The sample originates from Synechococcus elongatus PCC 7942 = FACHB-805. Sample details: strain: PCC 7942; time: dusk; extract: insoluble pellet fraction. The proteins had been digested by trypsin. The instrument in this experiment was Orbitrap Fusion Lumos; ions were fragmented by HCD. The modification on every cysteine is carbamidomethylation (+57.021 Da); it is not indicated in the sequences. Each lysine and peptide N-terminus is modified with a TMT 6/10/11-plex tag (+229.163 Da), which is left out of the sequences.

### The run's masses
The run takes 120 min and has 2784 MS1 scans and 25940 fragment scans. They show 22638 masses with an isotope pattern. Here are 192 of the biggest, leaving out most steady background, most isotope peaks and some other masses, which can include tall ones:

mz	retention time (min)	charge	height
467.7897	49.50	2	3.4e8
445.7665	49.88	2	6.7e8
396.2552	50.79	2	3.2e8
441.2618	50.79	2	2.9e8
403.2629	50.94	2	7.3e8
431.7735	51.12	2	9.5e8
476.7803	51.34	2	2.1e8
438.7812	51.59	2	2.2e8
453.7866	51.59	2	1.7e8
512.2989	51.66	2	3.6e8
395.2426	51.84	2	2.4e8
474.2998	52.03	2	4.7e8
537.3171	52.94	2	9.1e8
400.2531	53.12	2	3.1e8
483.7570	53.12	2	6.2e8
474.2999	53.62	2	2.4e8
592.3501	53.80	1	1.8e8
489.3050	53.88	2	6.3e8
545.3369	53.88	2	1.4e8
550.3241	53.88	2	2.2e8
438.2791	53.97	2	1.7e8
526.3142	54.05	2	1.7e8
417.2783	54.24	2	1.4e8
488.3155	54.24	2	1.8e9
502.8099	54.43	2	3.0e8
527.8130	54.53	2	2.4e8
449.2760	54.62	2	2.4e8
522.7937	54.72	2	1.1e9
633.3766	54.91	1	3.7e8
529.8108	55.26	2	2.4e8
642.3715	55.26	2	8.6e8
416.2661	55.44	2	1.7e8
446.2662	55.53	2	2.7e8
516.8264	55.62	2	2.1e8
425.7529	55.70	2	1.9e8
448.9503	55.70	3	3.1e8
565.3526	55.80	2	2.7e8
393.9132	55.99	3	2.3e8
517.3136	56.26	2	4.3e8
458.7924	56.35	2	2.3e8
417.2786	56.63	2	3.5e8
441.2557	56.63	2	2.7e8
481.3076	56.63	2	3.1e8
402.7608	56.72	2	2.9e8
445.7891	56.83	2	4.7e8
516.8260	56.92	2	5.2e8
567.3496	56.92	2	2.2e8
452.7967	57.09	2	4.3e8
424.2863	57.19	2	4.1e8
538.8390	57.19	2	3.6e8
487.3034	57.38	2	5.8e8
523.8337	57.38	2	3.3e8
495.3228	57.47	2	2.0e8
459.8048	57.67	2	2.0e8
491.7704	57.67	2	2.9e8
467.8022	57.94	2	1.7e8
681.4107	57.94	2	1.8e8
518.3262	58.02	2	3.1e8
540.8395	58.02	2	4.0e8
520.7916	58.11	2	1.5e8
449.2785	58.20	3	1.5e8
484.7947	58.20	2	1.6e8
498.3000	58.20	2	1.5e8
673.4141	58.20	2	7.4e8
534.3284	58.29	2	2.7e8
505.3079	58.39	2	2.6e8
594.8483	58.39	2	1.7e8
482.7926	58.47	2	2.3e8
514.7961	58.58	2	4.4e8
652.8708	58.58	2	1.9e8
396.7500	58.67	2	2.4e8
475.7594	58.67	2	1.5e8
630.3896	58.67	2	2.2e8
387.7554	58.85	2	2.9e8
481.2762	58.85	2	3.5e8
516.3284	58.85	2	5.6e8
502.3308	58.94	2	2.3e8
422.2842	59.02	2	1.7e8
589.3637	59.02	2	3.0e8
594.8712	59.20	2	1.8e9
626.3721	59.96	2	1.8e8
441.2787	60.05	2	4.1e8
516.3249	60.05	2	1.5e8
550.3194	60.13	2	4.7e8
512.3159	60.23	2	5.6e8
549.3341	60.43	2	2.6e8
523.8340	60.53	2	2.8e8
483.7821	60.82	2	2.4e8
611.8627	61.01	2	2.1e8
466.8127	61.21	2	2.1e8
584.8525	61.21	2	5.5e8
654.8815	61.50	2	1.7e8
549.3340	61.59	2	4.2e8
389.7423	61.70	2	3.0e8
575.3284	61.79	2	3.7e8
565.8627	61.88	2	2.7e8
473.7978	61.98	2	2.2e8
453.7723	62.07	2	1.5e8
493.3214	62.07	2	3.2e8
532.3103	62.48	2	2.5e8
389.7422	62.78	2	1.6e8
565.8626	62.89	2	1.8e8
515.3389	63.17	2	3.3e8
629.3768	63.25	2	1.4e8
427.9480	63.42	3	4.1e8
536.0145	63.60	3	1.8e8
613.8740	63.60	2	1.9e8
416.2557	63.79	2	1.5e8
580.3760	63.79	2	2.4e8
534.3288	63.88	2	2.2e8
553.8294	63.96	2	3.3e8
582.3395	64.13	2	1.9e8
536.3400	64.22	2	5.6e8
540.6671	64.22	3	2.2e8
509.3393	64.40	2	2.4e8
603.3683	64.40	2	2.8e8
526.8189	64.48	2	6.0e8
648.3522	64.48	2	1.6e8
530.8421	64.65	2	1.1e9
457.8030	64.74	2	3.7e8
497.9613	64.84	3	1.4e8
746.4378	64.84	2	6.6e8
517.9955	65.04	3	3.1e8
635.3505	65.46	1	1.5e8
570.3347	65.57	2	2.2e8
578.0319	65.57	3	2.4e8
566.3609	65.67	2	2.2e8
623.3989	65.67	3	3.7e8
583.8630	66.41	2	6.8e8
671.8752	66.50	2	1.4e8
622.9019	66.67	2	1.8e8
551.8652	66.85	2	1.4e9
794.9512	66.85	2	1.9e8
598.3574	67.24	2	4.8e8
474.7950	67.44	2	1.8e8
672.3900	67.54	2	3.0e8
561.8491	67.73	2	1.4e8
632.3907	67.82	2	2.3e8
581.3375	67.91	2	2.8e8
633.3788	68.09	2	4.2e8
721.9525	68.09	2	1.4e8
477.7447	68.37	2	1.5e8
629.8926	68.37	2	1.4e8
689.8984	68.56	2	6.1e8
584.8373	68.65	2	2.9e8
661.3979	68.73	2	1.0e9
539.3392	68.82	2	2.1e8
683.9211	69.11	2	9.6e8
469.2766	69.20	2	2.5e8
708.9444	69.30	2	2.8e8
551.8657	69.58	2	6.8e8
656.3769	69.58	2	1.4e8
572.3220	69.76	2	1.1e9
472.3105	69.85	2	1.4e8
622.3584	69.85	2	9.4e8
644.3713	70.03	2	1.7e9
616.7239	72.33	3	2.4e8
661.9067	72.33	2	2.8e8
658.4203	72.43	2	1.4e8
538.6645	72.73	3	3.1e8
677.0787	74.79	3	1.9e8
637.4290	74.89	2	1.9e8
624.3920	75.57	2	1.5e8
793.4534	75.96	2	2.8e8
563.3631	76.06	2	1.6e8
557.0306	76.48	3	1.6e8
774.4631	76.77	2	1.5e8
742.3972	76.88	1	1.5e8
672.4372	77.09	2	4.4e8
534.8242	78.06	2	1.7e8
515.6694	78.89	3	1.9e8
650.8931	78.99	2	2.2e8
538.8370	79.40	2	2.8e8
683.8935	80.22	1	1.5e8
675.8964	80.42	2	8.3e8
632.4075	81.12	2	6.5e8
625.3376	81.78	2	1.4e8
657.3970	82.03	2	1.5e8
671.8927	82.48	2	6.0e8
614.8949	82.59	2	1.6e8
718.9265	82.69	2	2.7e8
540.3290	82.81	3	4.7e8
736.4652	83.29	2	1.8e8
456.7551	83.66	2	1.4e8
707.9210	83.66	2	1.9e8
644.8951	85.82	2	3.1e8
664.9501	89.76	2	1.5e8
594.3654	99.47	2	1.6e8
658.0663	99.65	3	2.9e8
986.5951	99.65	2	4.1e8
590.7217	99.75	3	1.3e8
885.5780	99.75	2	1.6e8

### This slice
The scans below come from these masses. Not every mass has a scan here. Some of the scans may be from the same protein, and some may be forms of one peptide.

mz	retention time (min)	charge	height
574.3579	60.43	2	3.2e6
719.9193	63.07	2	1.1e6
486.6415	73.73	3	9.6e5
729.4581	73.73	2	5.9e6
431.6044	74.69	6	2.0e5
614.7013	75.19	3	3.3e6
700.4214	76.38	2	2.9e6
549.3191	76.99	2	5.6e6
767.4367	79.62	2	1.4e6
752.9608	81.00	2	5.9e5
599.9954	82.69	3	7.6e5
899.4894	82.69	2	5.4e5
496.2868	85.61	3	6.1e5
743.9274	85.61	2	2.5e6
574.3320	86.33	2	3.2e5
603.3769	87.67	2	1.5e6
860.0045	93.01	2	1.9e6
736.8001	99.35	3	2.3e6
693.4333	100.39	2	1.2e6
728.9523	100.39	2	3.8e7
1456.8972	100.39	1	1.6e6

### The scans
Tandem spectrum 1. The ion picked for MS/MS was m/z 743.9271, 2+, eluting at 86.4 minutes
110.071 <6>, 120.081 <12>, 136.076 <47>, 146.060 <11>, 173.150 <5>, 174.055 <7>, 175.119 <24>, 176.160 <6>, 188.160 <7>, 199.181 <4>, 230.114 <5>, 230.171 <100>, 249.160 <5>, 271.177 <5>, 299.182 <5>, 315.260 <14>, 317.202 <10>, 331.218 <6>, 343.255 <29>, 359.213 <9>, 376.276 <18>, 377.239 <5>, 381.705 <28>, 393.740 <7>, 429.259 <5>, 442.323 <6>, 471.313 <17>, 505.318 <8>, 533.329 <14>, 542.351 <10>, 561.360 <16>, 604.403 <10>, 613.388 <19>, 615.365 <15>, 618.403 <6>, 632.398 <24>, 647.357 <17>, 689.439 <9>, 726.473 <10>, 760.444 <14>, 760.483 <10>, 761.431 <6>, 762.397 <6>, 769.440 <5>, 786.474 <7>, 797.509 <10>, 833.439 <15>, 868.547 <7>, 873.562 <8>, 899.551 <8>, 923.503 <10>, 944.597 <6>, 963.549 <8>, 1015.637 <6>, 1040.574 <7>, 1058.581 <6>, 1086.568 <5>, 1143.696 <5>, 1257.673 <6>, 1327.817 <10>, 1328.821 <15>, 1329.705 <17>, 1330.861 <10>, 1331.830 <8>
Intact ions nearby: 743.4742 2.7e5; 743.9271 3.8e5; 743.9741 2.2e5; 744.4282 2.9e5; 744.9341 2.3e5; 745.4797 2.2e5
Best candidate: SASTAIYYLLR
Certainty: very high, 99%
Fragment ions: 175.12: y(1) +R; 317.20: b(1) +S; 647.36: b(5); 760.44: b(6) +I; 923.50: b(7) +Y; 1086.57: b(8) +Y; 271.18: y(2)-NH3; 1058.58: a(8); 136.08: imm Y; 230.17: intact tag
Probable co-eluting peptide: LQAAIAALEK/2 at m/z 743.47, with 376.28: y(1); 471.31: b(2); 505.32: y(2); 542.35: b(3); 613.39: b(4); 618.40: y(3); 689.44: y(4); 726.47: b(5); 760.48: y(5); 797.51: b(6); 868.55: b(7); 873.56: y(6); 944.60: y(7); 1015.64: y(8); 1143.70: y(9)

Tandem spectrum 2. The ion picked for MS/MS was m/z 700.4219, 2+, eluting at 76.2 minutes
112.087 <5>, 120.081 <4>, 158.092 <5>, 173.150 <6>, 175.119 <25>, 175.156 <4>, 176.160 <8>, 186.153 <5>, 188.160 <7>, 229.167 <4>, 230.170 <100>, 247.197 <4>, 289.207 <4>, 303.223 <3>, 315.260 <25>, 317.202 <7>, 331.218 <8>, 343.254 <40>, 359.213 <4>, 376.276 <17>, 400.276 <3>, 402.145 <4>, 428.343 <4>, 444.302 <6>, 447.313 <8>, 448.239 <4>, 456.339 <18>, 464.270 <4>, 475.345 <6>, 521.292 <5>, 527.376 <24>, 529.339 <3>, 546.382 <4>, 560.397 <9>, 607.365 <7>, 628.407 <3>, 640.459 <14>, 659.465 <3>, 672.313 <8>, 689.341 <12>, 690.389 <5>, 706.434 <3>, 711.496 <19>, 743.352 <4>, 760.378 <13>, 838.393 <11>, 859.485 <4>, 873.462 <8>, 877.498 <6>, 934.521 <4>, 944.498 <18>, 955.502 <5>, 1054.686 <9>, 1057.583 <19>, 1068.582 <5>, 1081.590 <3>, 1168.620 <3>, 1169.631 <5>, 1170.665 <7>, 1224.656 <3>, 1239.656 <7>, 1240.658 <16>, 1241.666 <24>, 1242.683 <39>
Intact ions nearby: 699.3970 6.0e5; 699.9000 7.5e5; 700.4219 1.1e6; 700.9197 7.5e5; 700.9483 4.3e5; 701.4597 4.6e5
Best candidate: LLAIAPSGCLR
Certainty: high, 90%
Fragment ions: 175.12: y(1) +R; 689.34: y(6); 760.38: y(7) +A; 873.46: y(8) +I; 944.50: y(9) +A; 1057.58: y(10) +L; 343.25: b(1) +L; 456.34: b(2) +L; 527.38: b(3) +A; 640.46: b(4) +I; 711.50: b(5) +A; 158.09: y(1)-NH3; 672.31: y(6)-NH3; 743.35: y(7)-NH3; 315.26: a(1); 428.34: a(2); 402.15: internal PSGC; 112.09: imm R-NH3; 230.17: intact tag
Probable co-eluting peptide: TIYVGNLSFR/2 at m/z 699.90, with 444.30: b(2); 607.37: b(3); 706.43: b(4); 877.50: b(6); 955.50: y(8); 1068.58: y(9)

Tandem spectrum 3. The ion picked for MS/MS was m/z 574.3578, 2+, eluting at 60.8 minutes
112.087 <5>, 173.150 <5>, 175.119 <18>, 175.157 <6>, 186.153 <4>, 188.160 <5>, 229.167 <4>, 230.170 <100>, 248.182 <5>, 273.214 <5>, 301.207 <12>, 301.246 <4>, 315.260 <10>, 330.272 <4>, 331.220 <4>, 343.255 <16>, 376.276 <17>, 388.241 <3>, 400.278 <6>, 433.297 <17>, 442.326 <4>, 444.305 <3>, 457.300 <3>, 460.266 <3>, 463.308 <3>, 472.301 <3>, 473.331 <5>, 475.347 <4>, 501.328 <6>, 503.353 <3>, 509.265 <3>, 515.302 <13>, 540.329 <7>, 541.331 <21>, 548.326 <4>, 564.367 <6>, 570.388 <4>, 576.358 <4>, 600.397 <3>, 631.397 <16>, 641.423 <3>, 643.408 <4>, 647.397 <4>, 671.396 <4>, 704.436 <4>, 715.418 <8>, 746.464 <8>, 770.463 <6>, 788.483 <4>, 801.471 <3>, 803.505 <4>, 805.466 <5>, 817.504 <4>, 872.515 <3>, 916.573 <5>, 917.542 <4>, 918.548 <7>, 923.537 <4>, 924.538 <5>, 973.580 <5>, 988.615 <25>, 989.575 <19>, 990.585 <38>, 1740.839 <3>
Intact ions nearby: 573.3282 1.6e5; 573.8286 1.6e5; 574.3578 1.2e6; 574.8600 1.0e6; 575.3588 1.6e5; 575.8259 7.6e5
Best candidate: TGLVDGK
Certainty: high, 90%
Fragment ions: 376.28: y(1) +K; 433.30: y(2) +G; 548.33: y(3) +D; 647.40: y(4) +V; 817.50: y(6) +GL; 331.22: b(1) +T; 388.24: b(2) +G; 501.33: b(3) +L; 600.40: b(4) +V; 715.42: b(5) +D; 473.33: a(3); 230.17: intact tag

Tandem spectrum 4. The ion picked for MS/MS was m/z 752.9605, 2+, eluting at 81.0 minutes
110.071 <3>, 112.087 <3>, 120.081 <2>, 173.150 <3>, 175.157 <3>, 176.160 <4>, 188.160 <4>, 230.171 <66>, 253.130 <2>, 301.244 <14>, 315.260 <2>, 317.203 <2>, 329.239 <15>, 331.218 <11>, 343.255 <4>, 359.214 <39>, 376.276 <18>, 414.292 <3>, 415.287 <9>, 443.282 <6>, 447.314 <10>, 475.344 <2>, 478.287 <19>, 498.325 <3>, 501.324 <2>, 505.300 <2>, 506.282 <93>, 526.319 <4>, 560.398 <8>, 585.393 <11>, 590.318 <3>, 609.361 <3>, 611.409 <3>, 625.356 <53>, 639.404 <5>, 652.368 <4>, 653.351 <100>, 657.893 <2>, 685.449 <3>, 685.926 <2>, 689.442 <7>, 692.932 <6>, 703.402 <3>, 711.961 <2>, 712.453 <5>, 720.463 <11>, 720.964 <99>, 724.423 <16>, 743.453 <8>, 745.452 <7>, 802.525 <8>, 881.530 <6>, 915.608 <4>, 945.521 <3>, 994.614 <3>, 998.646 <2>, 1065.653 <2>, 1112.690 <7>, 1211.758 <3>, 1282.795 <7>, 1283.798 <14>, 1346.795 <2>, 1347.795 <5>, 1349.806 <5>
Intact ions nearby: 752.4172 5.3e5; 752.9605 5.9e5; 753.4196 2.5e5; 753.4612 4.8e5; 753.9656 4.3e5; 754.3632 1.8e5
Best candidate: VNM[+15.9949]ILELAK
Certainty: high, 90%
Fragment ions: 376.28: y(1) +K; 447.31: y(2) +A; 560.40: y(3) +L; 689.44: y(4) +E; 802.53: y(5) +L; 915.61: y(6) +I; 329.24: b(1) +V; 443.28: b(2) +N; 590.32: b(3) +M[+15.9949]; 703.40: b(4) +I; 945.52: b(6) +LE; 998.65: y(7)-CH4SO; 1112.69: y(8)-CH4SO; 526.32: b(3)-CH4SO; 639.40: b(4)-CH4SO; 881.53: b(6)-CH4SO; 994.61: b(7)-CH4SO; 1065.65: b(8)-CH4SO; 301.24: a(1); 415.29: a(2); 720.96: precursor-CH4SO^2+; 230.17: intact tag

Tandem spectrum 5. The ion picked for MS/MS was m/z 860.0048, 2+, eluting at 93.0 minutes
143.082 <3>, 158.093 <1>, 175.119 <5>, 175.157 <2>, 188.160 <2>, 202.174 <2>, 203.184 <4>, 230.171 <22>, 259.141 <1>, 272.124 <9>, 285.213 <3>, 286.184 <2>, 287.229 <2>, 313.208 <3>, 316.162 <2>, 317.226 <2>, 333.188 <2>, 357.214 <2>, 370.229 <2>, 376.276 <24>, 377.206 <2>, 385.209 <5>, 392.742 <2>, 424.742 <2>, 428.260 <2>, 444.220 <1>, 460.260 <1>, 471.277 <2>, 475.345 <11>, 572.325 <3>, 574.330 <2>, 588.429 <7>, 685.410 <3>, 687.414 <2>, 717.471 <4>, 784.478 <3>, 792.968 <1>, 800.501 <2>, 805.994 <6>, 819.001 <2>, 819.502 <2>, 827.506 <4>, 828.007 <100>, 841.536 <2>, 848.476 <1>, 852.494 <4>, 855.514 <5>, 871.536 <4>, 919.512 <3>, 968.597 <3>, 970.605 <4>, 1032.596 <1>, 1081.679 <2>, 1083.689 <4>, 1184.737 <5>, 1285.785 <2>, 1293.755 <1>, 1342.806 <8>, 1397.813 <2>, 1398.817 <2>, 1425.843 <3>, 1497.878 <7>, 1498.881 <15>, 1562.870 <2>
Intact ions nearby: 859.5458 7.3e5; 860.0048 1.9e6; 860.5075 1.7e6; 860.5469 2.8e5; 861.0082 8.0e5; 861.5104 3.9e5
Best candidate: M[+15.9949]GTTLVAILLQGTR
Certainty: very high, 99%
Fragment ions: 175.12: y(1) +R; 333.19: y(3) +GT; 574.33: y(5) +LQ; 687.41: y(6) +L; 800.50: y(7) +I; 871.54: y(8) +A; 970.61: y(9) +V; 1083.69: y(10) +L; 1184.74: y(11) +T; 1285.79: y(12) +T; 1342.81: y(13) +G; 377.21: b(1) +M[+15.9949]; 848.48: b(6); 919.51: b(7) +A; 1032.60: b(8) +I; 158.09: y(1)-NH3; 259.14: y(2)-NH3; 316.16: y(3)-NH3; 444.22: y(4)-NH3; 370.23: b(2)-CH4SO; 471.28: b(3)-CH4SO; 572.33: b(4)-CH4SO; 685.41: b(5)-CH4SO; 784.48: b(6)-CH4SO; 855.51: b(7)-CH4SO; 968.60: b(8)-CH4SO; 1081.68: b(9)-CH4SO; 1425.84: b(12)-H2O; 828.01: precursor-CH4SO^2+; 230.17: intact tag

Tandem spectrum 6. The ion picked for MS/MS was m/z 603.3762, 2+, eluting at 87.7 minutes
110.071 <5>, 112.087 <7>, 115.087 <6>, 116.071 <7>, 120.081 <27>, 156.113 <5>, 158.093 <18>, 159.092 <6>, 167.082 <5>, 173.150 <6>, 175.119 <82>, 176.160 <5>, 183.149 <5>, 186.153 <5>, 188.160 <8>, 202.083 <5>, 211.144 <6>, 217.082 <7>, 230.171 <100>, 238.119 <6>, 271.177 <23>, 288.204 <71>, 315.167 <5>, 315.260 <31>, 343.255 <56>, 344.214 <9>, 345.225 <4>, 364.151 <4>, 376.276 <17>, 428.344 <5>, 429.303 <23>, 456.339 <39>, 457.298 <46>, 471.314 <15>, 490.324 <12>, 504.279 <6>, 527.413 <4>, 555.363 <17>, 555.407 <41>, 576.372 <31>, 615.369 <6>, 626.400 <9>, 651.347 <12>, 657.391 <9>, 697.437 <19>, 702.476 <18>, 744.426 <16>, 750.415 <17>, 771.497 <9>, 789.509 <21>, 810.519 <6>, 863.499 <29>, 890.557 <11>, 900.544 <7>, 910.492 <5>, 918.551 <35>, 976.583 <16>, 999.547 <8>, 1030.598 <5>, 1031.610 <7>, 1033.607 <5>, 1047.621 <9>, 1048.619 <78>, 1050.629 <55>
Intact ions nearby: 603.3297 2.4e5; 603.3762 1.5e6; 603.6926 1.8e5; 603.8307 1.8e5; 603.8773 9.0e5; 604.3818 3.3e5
Best candidate: LLVFSELR
Certainty: very high, 99%
Fragment ions: 175.12: y(1) +R; 288.20: y(2) +L; 504.28: y(4) +SE; 651.35: y(5) +F; 750.42: y(6) +V; 863.50: y(7) +L; 343.26: b(1) +L; 456.34: b(2) +L; 555.41: b(3) +V; 702.48: b(4) +F; 789.51: b(5) +S; 918.55: b(6) +E; 158.09: y(1)-NH3; 271.18: y(2)-NH3; 771.50: b(5)-H2O; 900.54: b(6)-H2O; 315.26: a(1); 428.34: a(2); 527.41: a(3); 890.56: a(6); 217.08: internal SE; 364.15: internal FSE; 112.09: imm R-NH3; 120.08: imm F; 230.17: intact tag
Probable co-eluting peptide: IQWSPSAIAAPILGR/3 at m/z 603.69, with 345.23: y(3); 471.31: b(2); 555.36: y(5); 626.40: y(6); 657.39: b(3); 697.44: y(7); 744.43: b(4); 810.52: y(8); 999.55: b(7)

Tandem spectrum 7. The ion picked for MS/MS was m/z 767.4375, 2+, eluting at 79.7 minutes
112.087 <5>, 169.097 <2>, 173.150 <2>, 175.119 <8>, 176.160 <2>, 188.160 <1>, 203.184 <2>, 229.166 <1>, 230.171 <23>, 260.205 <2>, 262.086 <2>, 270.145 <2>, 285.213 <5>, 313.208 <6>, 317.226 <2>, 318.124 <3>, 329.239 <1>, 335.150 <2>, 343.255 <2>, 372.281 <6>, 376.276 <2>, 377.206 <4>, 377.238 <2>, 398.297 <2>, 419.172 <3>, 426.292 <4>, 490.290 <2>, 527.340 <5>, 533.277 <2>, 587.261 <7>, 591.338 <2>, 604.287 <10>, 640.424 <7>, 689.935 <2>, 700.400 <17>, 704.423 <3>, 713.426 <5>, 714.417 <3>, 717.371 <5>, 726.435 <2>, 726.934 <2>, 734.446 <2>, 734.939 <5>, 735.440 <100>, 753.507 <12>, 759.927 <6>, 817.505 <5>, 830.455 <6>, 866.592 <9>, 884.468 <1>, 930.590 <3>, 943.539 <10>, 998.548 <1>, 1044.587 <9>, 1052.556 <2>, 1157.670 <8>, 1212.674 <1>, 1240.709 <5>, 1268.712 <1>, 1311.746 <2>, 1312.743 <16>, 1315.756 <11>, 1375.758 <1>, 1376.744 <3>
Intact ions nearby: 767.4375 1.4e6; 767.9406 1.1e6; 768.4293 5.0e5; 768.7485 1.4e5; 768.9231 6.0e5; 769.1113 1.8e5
Best candidate: M[+15.9949]LTLLLPATCR
Certainty: very high, 99%
Fragment ions: 175.12: y(1) +R; 335.15: y(2) +C; 604.29: y(5) +PAT; 717.37: y(6) +L; 830.46: y(7) +L; 943.54: y(8) +L; 1044.59: y(9) +T; 1157.67: y(10) +L; 377.21: b(1) +M[+15.9949]; 490.29: b(2) +L; 591.34: b(3) +T; 704.42: b(4) +L; 817.51: b(5) +L; 930.59: b(6) +L; 318.12: y(2)-NH3; 419.17: y(3)-NH3; 587.26: y(5)-NH3; 426.29: b(2)-CH4SO; 527.34: b(3)-CH4SO; 640.42: b(4)-CH4SO; 753.51: b(5)-CH4SO; 866.59: b(6)-CH4SO; 735.44: precursor-CH4SO^2+; 270.15: internal PAT; 112.09: imm R-NH3; 230.17: intact tag

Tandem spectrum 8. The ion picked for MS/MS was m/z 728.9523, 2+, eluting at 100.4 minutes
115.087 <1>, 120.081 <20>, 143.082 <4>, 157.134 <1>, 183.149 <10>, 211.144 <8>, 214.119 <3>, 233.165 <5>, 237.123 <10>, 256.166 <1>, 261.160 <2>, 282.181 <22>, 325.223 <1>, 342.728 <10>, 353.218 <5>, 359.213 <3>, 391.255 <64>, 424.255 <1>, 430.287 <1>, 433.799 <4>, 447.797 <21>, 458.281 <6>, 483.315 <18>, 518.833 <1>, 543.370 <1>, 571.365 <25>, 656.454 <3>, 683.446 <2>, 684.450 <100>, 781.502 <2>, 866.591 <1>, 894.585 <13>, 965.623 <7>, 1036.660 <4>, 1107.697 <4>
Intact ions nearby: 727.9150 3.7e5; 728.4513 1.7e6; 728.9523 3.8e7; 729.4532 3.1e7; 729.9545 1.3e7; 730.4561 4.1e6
Best candidate: EVLLPIAAALFA
Certainty: very high, 99%
Fragment ions: 237.12: y(2) +FA; 359.21: b(1) +E; 458.28: b(2) +V; 571.37: b(3) +L; 684.45: b(4) +L; 781.50: b(5) +P; 894.59: b(6) +I; 965.62: b(7) +A; 1036.66: b(8) +A; 1107.70: b(9) +A; 430.29: a(2); 543.37: a(3); 656.45: a(4); 866.59: a(6); 115.09: internal AA-CO; 143.08: internal AA; 183.15: internal LP-CO; 211.14: internal LP; 214.12: internal AAA; 233.17: internal LF-CO; 256.17: internal IAA; 261.16: internal LF; 282.18: internal PIA; 353.22: internal PIAA; 424.26: internal PIAAA; 120.08: imm F

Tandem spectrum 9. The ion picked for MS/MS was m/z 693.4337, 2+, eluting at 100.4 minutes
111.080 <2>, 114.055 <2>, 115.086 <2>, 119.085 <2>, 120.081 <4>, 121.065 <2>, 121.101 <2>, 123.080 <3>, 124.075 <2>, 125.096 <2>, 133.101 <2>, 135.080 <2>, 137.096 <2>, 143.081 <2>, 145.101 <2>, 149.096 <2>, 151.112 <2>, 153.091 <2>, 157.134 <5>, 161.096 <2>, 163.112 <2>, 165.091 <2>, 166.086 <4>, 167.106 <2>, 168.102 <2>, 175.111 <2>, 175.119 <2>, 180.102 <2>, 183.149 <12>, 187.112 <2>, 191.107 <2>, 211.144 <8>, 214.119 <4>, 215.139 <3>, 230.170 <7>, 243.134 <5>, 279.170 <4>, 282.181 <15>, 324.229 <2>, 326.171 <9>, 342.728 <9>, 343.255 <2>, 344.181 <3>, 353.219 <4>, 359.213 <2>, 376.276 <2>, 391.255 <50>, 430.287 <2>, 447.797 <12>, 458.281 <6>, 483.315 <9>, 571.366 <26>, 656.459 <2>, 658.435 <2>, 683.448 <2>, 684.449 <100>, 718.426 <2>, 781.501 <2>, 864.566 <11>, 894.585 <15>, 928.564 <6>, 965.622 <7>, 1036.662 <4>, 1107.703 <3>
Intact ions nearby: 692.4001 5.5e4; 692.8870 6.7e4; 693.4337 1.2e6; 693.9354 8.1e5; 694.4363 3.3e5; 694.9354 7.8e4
Compared with scan 8, this peptide measures about 71.04 Da lighter. The two peak together, so the shorter may have broken off the longer in the ion source. Recurring here: scan 8's b(2), b(3), b(4), b(5), b(6), b(7), b(8) and b(9). Moved by the same mass: that scan's y(2) to 166.09 (y(1) here).
Best candidate: EVLLPIAAALF
Certainty: very high, 99%
Fragment ions: 166.09: y(1) +F; 279.17: y(2) +L; 359.21: b(1) +E; 458.28: b(2) +V; 571.37: b(3) +L; 684.45: b(4) +L; 781.50: b(5) +P; 894.59: b(6) +I; 965.62: b(7) +A; 1036.66: b(8) +A; 1107.70: b(9) +A; 430.29: a(2); 656.46: a(4); 115.09: internal AA-CO; 143.08: internal AA; 183.15: internal LP-CO; 211.14: internal LP; 214.12: internal AAA; 282.18: internal PIA; 324.23: internal LLP; 353.22: internal PIAA; 120.08: imm F; 230.17: intact tag

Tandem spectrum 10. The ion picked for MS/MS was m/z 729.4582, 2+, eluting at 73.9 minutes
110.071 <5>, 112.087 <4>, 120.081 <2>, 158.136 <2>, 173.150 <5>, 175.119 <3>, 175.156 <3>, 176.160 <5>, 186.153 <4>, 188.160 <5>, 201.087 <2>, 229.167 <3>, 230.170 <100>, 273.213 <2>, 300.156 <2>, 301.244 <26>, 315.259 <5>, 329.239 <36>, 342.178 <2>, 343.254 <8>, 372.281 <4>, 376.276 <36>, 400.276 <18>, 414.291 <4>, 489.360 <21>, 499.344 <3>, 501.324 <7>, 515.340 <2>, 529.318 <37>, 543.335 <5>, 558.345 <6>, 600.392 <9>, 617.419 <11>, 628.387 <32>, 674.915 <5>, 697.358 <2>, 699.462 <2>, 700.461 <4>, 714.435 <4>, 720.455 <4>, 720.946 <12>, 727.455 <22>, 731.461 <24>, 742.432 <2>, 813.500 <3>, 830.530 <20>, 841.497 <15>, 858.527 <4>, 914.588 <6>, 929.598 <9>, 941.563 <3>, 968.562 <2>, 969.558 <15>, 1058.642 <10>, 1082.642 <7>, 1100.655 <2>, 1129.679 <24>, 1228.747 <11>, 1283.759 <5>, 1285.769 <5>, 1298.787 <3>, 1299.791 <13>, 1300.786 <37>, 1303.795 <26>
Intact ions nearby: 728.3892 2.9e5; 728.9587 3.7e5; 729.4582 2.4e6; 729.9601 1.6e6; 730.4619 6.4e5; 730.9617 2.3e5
Best candidate: VAEVVNQLK
Certainty: very high, 99%
Fragment ions: 376.28: y(1) +K; 489.36: y(2) +L; 617.42: y(3) +Q; 731.46: y(4) +N; 830.53: y(5) +V; 929.60: y(6) +V; 1058.64: y(7) +E; 1129.68: y(8) +A; 329.24: b(1) +V; 400.28: b(2) +A; 529.32: b(3) +E; 628.39: b(4) +V; 727.46: b(5) +V; 841.50: b(6) +N; 969.56: b(7) +Q; 1082.64: b(8) +L; 600.39: y(3)-NH3; 714.44: y(4)-NH3; 813.50: y(5)-NH3; 301.24: a(1); 372.28: a(2); 501.32: a(3); 699.46: a(5); 941.56: a(7); 720.46: precursor-H2O^2+; 720.95: precursor-NH3^2+; 201.09: internal AE; 300.16: internal AEV; 342.18: internal VNQ; 230.17: intact tag

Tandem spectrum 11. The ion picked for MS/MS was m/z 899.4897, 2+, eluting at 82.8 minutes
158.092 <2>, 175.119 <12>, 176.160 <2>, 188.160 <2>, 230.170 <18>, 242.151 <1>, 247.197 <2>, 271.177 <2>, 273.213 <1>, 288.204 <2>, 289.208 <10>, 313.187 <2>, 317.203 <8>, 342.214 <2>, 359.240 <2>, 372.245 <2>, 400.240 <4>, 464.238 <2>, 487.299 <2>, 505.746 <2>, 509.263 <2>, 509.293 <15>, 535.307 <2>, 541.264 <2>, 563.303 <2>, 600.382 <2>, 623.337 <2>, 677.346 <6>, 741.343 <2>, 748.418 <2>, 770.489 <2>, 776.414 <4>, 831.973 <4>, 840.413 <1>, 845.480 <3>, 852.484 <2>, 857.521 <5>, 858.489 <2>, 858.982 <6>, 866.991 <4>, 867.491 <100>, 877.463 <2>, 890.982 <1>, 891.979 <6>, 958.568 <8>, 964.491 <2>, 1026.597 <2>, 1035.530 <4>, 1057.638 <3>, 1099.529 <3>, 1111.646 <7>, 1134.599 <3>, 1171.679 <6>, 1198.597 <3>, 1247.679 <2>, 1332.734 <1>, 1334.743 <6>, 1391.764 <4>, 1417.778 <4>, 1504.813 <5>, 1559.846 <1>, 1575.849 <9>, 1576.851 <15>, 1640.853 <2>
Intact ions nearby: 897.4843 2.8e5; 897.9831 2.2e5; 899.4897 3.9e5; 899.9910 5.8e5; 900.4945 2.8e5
Best candidate: SM[+15.9949]YNVTSAVIQALR
Certainty: very high, 99%
Fragment ions: 175.12: y(1) +R; 288.20: y(2) +L; 359.24: y(3) +A; 487.30: y(4) +Q; 600.38: y(5) +I; 770.49: y(7) +AV; 857.52: y(8) +S; 958.57: y(9) +T; 1057.64: y(10) +V; 1171.68: y(11) +N; 1334.74: y(12) +Y; 317.20: b(1) +S; 464.24: b(2) +M[+15.9949]; 741.34: b(4) +YN; 840.41: b(5) +V; 1099.53: b(8) +TSA; 1198.60: b(9) +V; 158.09: y(1)-NH3; 271.18: y(2)-NH3; 342.21: y(3)-NH3; 1417.78: y(13)-CH4SO; 400.24: b(2)-CH4SO; 563.30: b(3)-CH4SO; 677.35: b(4)-CH4SO; 776.41: b(5)-CH4SO; 877.46: b(6)-CH4SO; 964.49: b(7)-CH4SO; 1035.53: b(8)-CH4SO; 1134.60: b(9)-CH4SO; 1247.68: b(10)-CH4SO; 1559.85: b(13)-CH4SO; 289.21: a(1); 867.49: precursor-CH4SO^2+; 890.98: precursor-NH3^2+; 313.19: internal IQA; 230.17: intact tag

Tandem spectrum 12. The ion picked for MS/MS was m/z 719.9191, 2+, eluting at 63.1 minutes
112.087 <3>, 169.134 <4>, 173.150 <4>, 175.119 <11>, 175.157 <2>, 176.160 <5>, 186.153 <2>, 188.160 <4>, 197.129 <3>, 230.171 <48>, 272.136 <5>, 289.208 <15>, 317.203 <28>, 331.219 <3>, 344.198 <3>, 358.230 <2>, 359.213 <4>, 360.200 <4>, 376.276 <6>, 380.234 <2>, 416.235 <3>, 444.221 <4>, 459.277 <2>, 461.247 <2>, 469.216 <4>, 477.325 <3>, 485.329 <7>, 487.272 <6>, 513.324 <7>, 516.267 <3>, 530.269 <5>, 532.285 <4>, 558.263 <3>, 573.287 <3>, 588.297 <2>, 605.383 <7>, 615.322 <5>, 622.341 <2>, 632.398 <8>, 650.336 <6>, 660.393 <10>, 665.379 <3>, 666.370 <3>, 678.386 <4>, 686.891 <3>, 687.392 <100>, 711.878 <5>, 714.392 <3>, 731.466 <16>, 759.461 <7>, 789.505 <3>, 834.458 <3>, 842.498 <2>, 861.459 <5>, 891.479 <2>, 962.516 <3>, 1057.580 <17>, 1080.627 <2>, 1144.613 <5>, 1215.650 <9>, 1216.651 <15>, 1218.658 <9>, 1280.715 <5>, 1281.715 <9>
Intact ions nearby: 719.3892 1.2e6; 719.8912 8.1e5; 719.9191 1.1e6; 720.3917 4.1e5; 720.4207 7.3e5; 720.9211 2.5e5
Best candidate: EGAYALGATK
Certainty: high, 90%
Fragment ions: 376.28: y(1) +K; 477.33: y(2) +T; 605.38: y(4) +GA; 789.51: y(6) +AL; 1080.63: y(9) +GAY; 359.21: b(1) +E; 416.24: b(2) +G; 487.27: b(3) +A; 650.34: b(4) +Y; 834.46: b(6) +AL; 891.48: b(7) +G; 962.52: b(8) +A; 331.22: a(1); 459.28: a(3); 622.34: a(4); 230.17: intact tag

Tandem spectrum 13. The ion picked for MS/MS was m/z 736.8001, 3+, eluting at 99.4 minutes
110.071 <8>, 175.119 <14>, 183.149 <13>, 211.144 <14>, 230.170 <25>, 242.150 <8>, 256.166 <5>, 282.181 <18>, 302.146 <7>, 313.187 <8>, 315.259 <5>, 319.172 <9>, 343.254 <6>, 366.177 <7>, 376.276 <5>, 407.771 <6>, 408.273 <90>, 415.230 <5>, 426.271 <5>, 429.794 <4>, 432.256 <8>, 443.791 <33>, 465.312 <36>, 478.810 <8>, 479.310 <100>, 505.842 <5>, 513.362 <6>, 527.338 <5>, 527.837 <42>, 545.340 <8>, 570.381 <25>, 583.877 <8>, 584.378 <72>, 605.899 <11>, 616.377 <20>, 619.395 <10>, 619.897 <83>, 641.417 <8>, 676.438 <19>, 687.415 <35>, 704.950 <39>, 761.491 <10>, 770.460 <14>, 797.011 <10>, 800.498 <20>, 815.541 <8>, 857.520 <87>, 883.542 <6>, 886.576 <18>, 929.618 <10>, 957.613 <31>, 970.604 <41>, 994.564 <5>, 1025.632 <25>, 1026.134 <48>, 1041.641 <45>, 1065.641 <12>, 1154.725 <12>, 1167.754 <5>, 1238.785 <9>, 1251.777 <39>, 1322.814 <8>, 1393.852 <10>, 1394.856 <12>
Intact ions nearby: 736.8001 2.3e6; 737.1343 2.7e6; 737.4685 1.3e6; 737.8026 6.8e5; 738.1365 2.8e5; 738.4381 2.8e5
Best candidate: LKDAAPLAIGLAALLGSR
Certainty: very high, 99%
Fragment ions: 175.12: y(1) +R; 319.17: y(3) +GS; 432.26: y(4) +L; 545.34: y(5) +L; 616.38: y(6) +A; 687.42: y(7) +A; 800.50: y(8) +L; 857.52: y(9) +G; 970.60: y(10) +I; 1041.64: y(11) +A; 1154.73: y(12) +L; 1251.78: y(13) +P; 1322.81: y(14) +A; 1393.85: y(15) +A; 343.25: b(1) +L; 815.54: b(3) +KD; 408.27: b(3)^2+; 886.58: b(4) +A; 443.79: b(4)^2+; 957.61: b(5) +A; 479.31: b(5)^2+; 527.84: b(6)^2+ +P; 1167.75: b(7) +L; 584.38: b(7)^2+; 1238.79: b(8) +A; 619.90: b(8)^2+; 676.44: b(9)^2+ +I; 704.95: b(10)^2+ +G; 761.49: b(11)^2+ +L; 797.01: b(12)^2+ +A; 302.15: y(3)-NH3; 415.23: y(4)-NH3; 315.26: a(1); 929.62: a(5); 183.15: internal PL-CO; 211.14: internal PL; 242.15: internal AIG; 256.17: internal LAA; 282.18: internal APL; 313.19: internal GLAA; 230.17: intact tag; 1394.86: y(15) isotope

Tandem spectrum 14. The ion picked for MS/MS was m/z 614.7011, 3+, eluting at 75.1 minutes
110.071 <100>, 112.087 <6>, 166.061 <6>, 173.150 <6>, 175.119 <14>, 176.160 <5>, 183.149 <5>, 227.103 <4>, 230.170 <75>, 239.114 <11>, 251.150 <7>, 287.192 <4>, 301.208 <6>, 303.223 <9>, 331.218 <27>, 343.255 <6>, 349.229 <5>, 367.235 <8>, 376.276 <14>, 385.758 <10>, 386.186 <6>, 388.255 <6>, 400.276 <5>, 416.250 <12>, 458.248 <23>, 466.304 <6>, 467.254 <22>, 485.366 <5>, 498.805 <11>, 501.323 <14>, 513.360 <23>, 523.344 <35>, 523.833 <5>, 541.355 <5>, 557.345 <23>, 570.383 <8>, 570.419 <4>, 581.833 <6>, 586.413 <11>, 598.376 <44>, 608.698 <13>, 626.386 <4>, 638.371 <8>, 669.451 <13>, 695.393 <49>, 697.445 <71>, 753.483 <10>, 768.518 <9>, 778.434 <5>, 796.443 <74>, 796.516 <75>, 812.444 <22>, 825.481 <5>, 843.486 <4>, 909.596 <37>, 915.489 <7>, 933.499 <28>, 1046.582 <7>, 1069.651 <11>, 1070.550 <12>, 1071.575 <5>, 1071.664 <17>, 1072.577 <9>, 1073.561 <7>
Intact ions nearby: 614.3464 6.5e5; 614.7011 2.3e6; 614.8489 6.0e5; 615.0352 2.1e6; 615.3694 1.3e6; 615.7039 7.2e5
Best candidate: TPLGVVIHTGDFK
Certainty: very high, 99%
Fragment ions: 376.28: y(1) +K; 523.34: y(2) +F; 638.37: y(3) +D; 695.39: y(4) +G; 796.44: y(5) +T; 933.50: y(6) +H; 467.25: y(6)^2+; 1046.58: y(7) +I; 331.22: b(1) +T; 541.36: b(3) +PL; 598.38: b(4) +G; 697.45: b(5) +V; 796.52: b(6) +V; 909.60: b(7) +I; 523.83: b(8)^2+ +H; 778.43: y(5)-H2O; 915.49: y(6)-H2O; 458.25: y(6)-H2O^2+; 303.22: a(1); 400.28: a(2); 513.36: a(3); 570.38: a(4); 669.45: a(5); 768.52: a(6); 608.70: precursor-H2O^3+; 239.11: internal HT; 251.15: internal IH; 367.24: internal PLGV; 466.30: internal PLGVV; 110.07: imm H; 230.17: intact tag

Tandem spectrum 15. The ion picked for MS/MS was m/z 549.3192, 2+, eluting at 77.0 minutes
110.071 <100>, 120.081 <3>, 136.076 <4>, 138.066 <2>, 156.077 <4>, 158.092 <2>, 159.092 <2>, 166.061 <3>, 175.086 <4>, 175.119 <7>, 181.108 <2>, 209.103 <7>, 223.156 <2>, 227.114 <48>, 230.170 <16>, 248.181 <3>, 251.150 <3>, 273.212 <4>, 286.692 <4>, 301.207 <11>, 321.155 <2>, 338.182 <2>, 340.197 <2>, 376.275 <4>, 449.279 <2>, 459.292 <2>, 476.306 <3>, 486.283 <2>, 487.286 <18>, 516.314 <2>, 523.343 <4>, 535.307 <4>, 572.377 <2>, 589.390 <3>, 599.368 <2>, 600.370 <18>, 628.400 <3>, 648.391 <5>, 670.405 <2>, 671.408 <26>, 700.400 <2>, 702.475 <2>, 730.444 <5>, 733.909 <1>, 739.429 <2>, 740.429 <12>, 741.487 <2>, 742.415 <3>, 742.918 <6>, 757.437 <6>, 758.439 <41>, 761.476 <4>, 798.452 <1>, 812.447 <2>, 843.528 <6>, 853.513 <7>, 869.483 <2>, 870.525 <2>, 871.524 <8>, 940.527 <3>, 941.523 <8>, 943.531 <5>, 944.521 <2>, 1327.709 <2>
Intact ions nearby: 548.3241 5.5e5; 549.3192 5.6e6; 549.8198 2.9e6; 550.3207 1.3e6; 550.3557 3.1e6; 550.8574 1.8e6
Best candidate: AWIASLHA
Certainty: very high, 99%
Fragment ions: 227.11: y(2) +HA; 340.20: y(3) +L; 301.21: b(1) +A; 487.29: b(2) +W; 600.37: b(3) +I; 671.41: b(4) +A; 758.44: b(5) +S; 871.52: b(6) +L; 209.10: y(2)-H2O; 740.43: b(5)-H2O; 853.51: b(6)-H2O; 273.21: a(1); 459.29: a(2); 572.38: a(3); 730.44: a(5); 843.53: a(6); 223.16: internal LH-CO; 251.15: internal LH; 338.18: internal SLH; 110.07: imm H; 159.09: imm W; 230.17: intact tag

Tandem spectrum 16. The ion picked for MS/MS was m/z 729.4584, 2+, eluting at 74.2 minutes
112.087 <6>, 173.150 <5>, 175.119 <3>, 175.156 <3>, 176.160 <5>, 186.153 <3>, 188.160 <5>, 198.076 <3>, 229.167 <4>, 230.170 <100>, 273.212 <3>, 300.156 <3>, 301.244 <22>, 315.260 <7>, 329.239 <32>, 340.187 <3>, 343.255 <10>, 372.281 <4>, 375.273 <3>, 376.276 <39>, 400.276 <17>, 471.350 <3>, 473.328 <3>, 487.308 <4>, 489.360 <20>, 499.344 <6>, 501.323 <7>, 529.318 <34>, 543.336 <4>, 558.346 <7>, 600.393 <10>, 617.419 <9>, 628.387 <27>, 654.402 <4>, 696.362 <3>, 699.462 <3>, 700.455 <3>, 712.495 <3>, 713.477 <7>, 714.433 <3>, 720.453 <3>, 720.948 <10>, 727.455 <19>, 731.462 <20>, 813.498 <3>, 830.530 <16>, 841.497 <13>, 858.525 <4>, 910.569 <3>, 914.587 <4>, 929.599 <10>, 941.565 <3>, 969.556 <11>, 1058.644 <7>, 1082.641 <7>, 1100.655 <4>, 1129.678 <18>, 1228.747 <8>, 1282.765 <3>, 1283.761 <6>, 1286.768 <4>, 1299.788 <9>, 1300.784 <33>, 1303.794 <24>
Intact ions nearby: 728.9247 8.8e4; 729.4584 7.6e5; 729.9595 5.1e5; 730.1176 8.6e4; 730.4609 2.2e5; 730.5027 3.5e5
The same precursor as scan 10 and at about the same time. Recurring here: that scan's y(1), y(2), y(3), y(4), y(5), y(6), y(7) and y(8).
Best candidate: VAEVVNQLK
Certainty: very high, 99%
Fragment ions: 376.28: y(1) +K; 489.36: y(2) +L; 617.42: y(3) +Q; 731.46: y(4) +N; 830.53: y(5) +V; 929.60: y(6) +V; 1058.64: y(7) +E; 1129.68: y(8) +A; 329.24: b(1) +V; 400.28: b(2) +A; 529.32: b(3) +E; 628.39: b(4) +V; 727.46: b(5) +V; 841.50: b(6) +N; 969.56: b(7) +Q; 1082.64: b(8) +L; 471.35: y(2)-H2O; 600.39: y(3)-NH3; 714.43: y(4)-NH3; 813.50: y(5)-NH3; 301.24: a(1); 372.28: a(2); 501.32: a(3); 699.46: a(5); 941.57: a(7); 720.45: precursor-H2O^2+; 720.95: precursor-NH3^2+; 300.16: internal AEV; 230.17: intact tag

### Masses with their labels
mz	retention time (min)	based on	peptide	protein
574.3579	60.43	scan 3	TGLVDGK	rnj
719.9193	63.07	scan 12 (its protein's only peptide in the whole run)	EGAYALGATK	Phosphate transport system permease protein (Q31KE6) (rests on one peptide)
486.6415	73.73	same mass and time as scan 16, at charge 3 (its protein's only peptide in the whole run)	VAEVVNQLK	Probable amidase (Q31MZ1) (rests on one peptide)
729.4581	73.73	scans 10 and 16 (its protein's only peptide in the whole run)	VAEVVNQLK	Probable amidase (Q31MZ1) (rests on one peptide)
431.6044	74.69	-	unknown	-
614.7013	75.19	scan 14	TPLGVVIHTGDFK	rnj
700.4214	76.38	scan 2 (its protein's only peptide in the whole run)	LLAIAPSGCLR	LD-carboxypeptidase (Q31LS6) (rests on one peptide)
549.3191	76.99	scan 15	AWIASLHA	HAD-superfamily hydrolase subfamily IA, variant 3 (Q31M04)
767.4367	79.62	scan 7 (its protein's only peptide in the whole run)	M[+15.9949]LTLLLPATCR	Mov34/MPN/PAD-1 (Q31RX8) (rests on one peptide)
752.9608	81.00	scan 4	VNM[+15.9949]ILELAK	rnj
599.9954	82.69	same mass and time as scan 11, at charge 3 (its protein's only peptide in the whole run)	SM[+15.9949]YNVTSAVIQALR	chpY (rests on one peptide)
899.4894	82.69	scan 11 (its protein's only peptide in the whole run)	SM[+15.9949]YNVTSAVIQALR	chpY (rests on one peptide)
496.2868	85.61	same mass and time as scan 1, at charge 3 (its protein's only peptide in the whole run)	SASTAIYYLLR	DUF985 domain-containing protein (Q31LZ0) (rests on one peptide)
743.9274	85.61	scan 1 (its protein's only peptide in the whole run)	SASTAIYYLLR	DUF985 domain-containing protein (Q31LZ0) (rests on one peptide)
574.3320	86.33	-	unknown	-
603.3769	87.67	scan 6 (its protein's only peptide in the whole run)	LLVFSELR	TPR repeat (Q31S92) (rests on one peptide)
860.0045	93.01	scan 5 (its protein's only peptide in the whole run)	M[+15.9949]GTTLVAILLQGTR	Protein serine/threonine phosphatase (Q31N24) (rests on one peptide)
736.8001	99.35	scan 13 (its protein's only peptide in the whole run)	LKDAAPLAIGLAALLGSR	Peptidase M50 domain-containing protein (Q31K13) (rests on one peptide)
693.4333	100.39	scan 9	EVLLPIAAALF	ndhJ
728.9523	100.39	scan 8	EVLLPIAAALFA	ndhJ
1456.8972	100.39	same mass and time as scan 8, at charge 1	EVLLPIAAALFA	ndhJ

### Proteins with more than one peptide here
- Scans 3, 4 and 14: 3 peptides of Ribonuclease J (rnj, Q31M43). These scans cover residues 170-182, 255-263 and 464-470 of its 609 residues.
- Scans 8 and 9: 2 peptides of NAD(P)H-quinone oxidoreductase subunit J (ndhJ, Q31P07). These scans cover residues 48-59 of its 172 residues.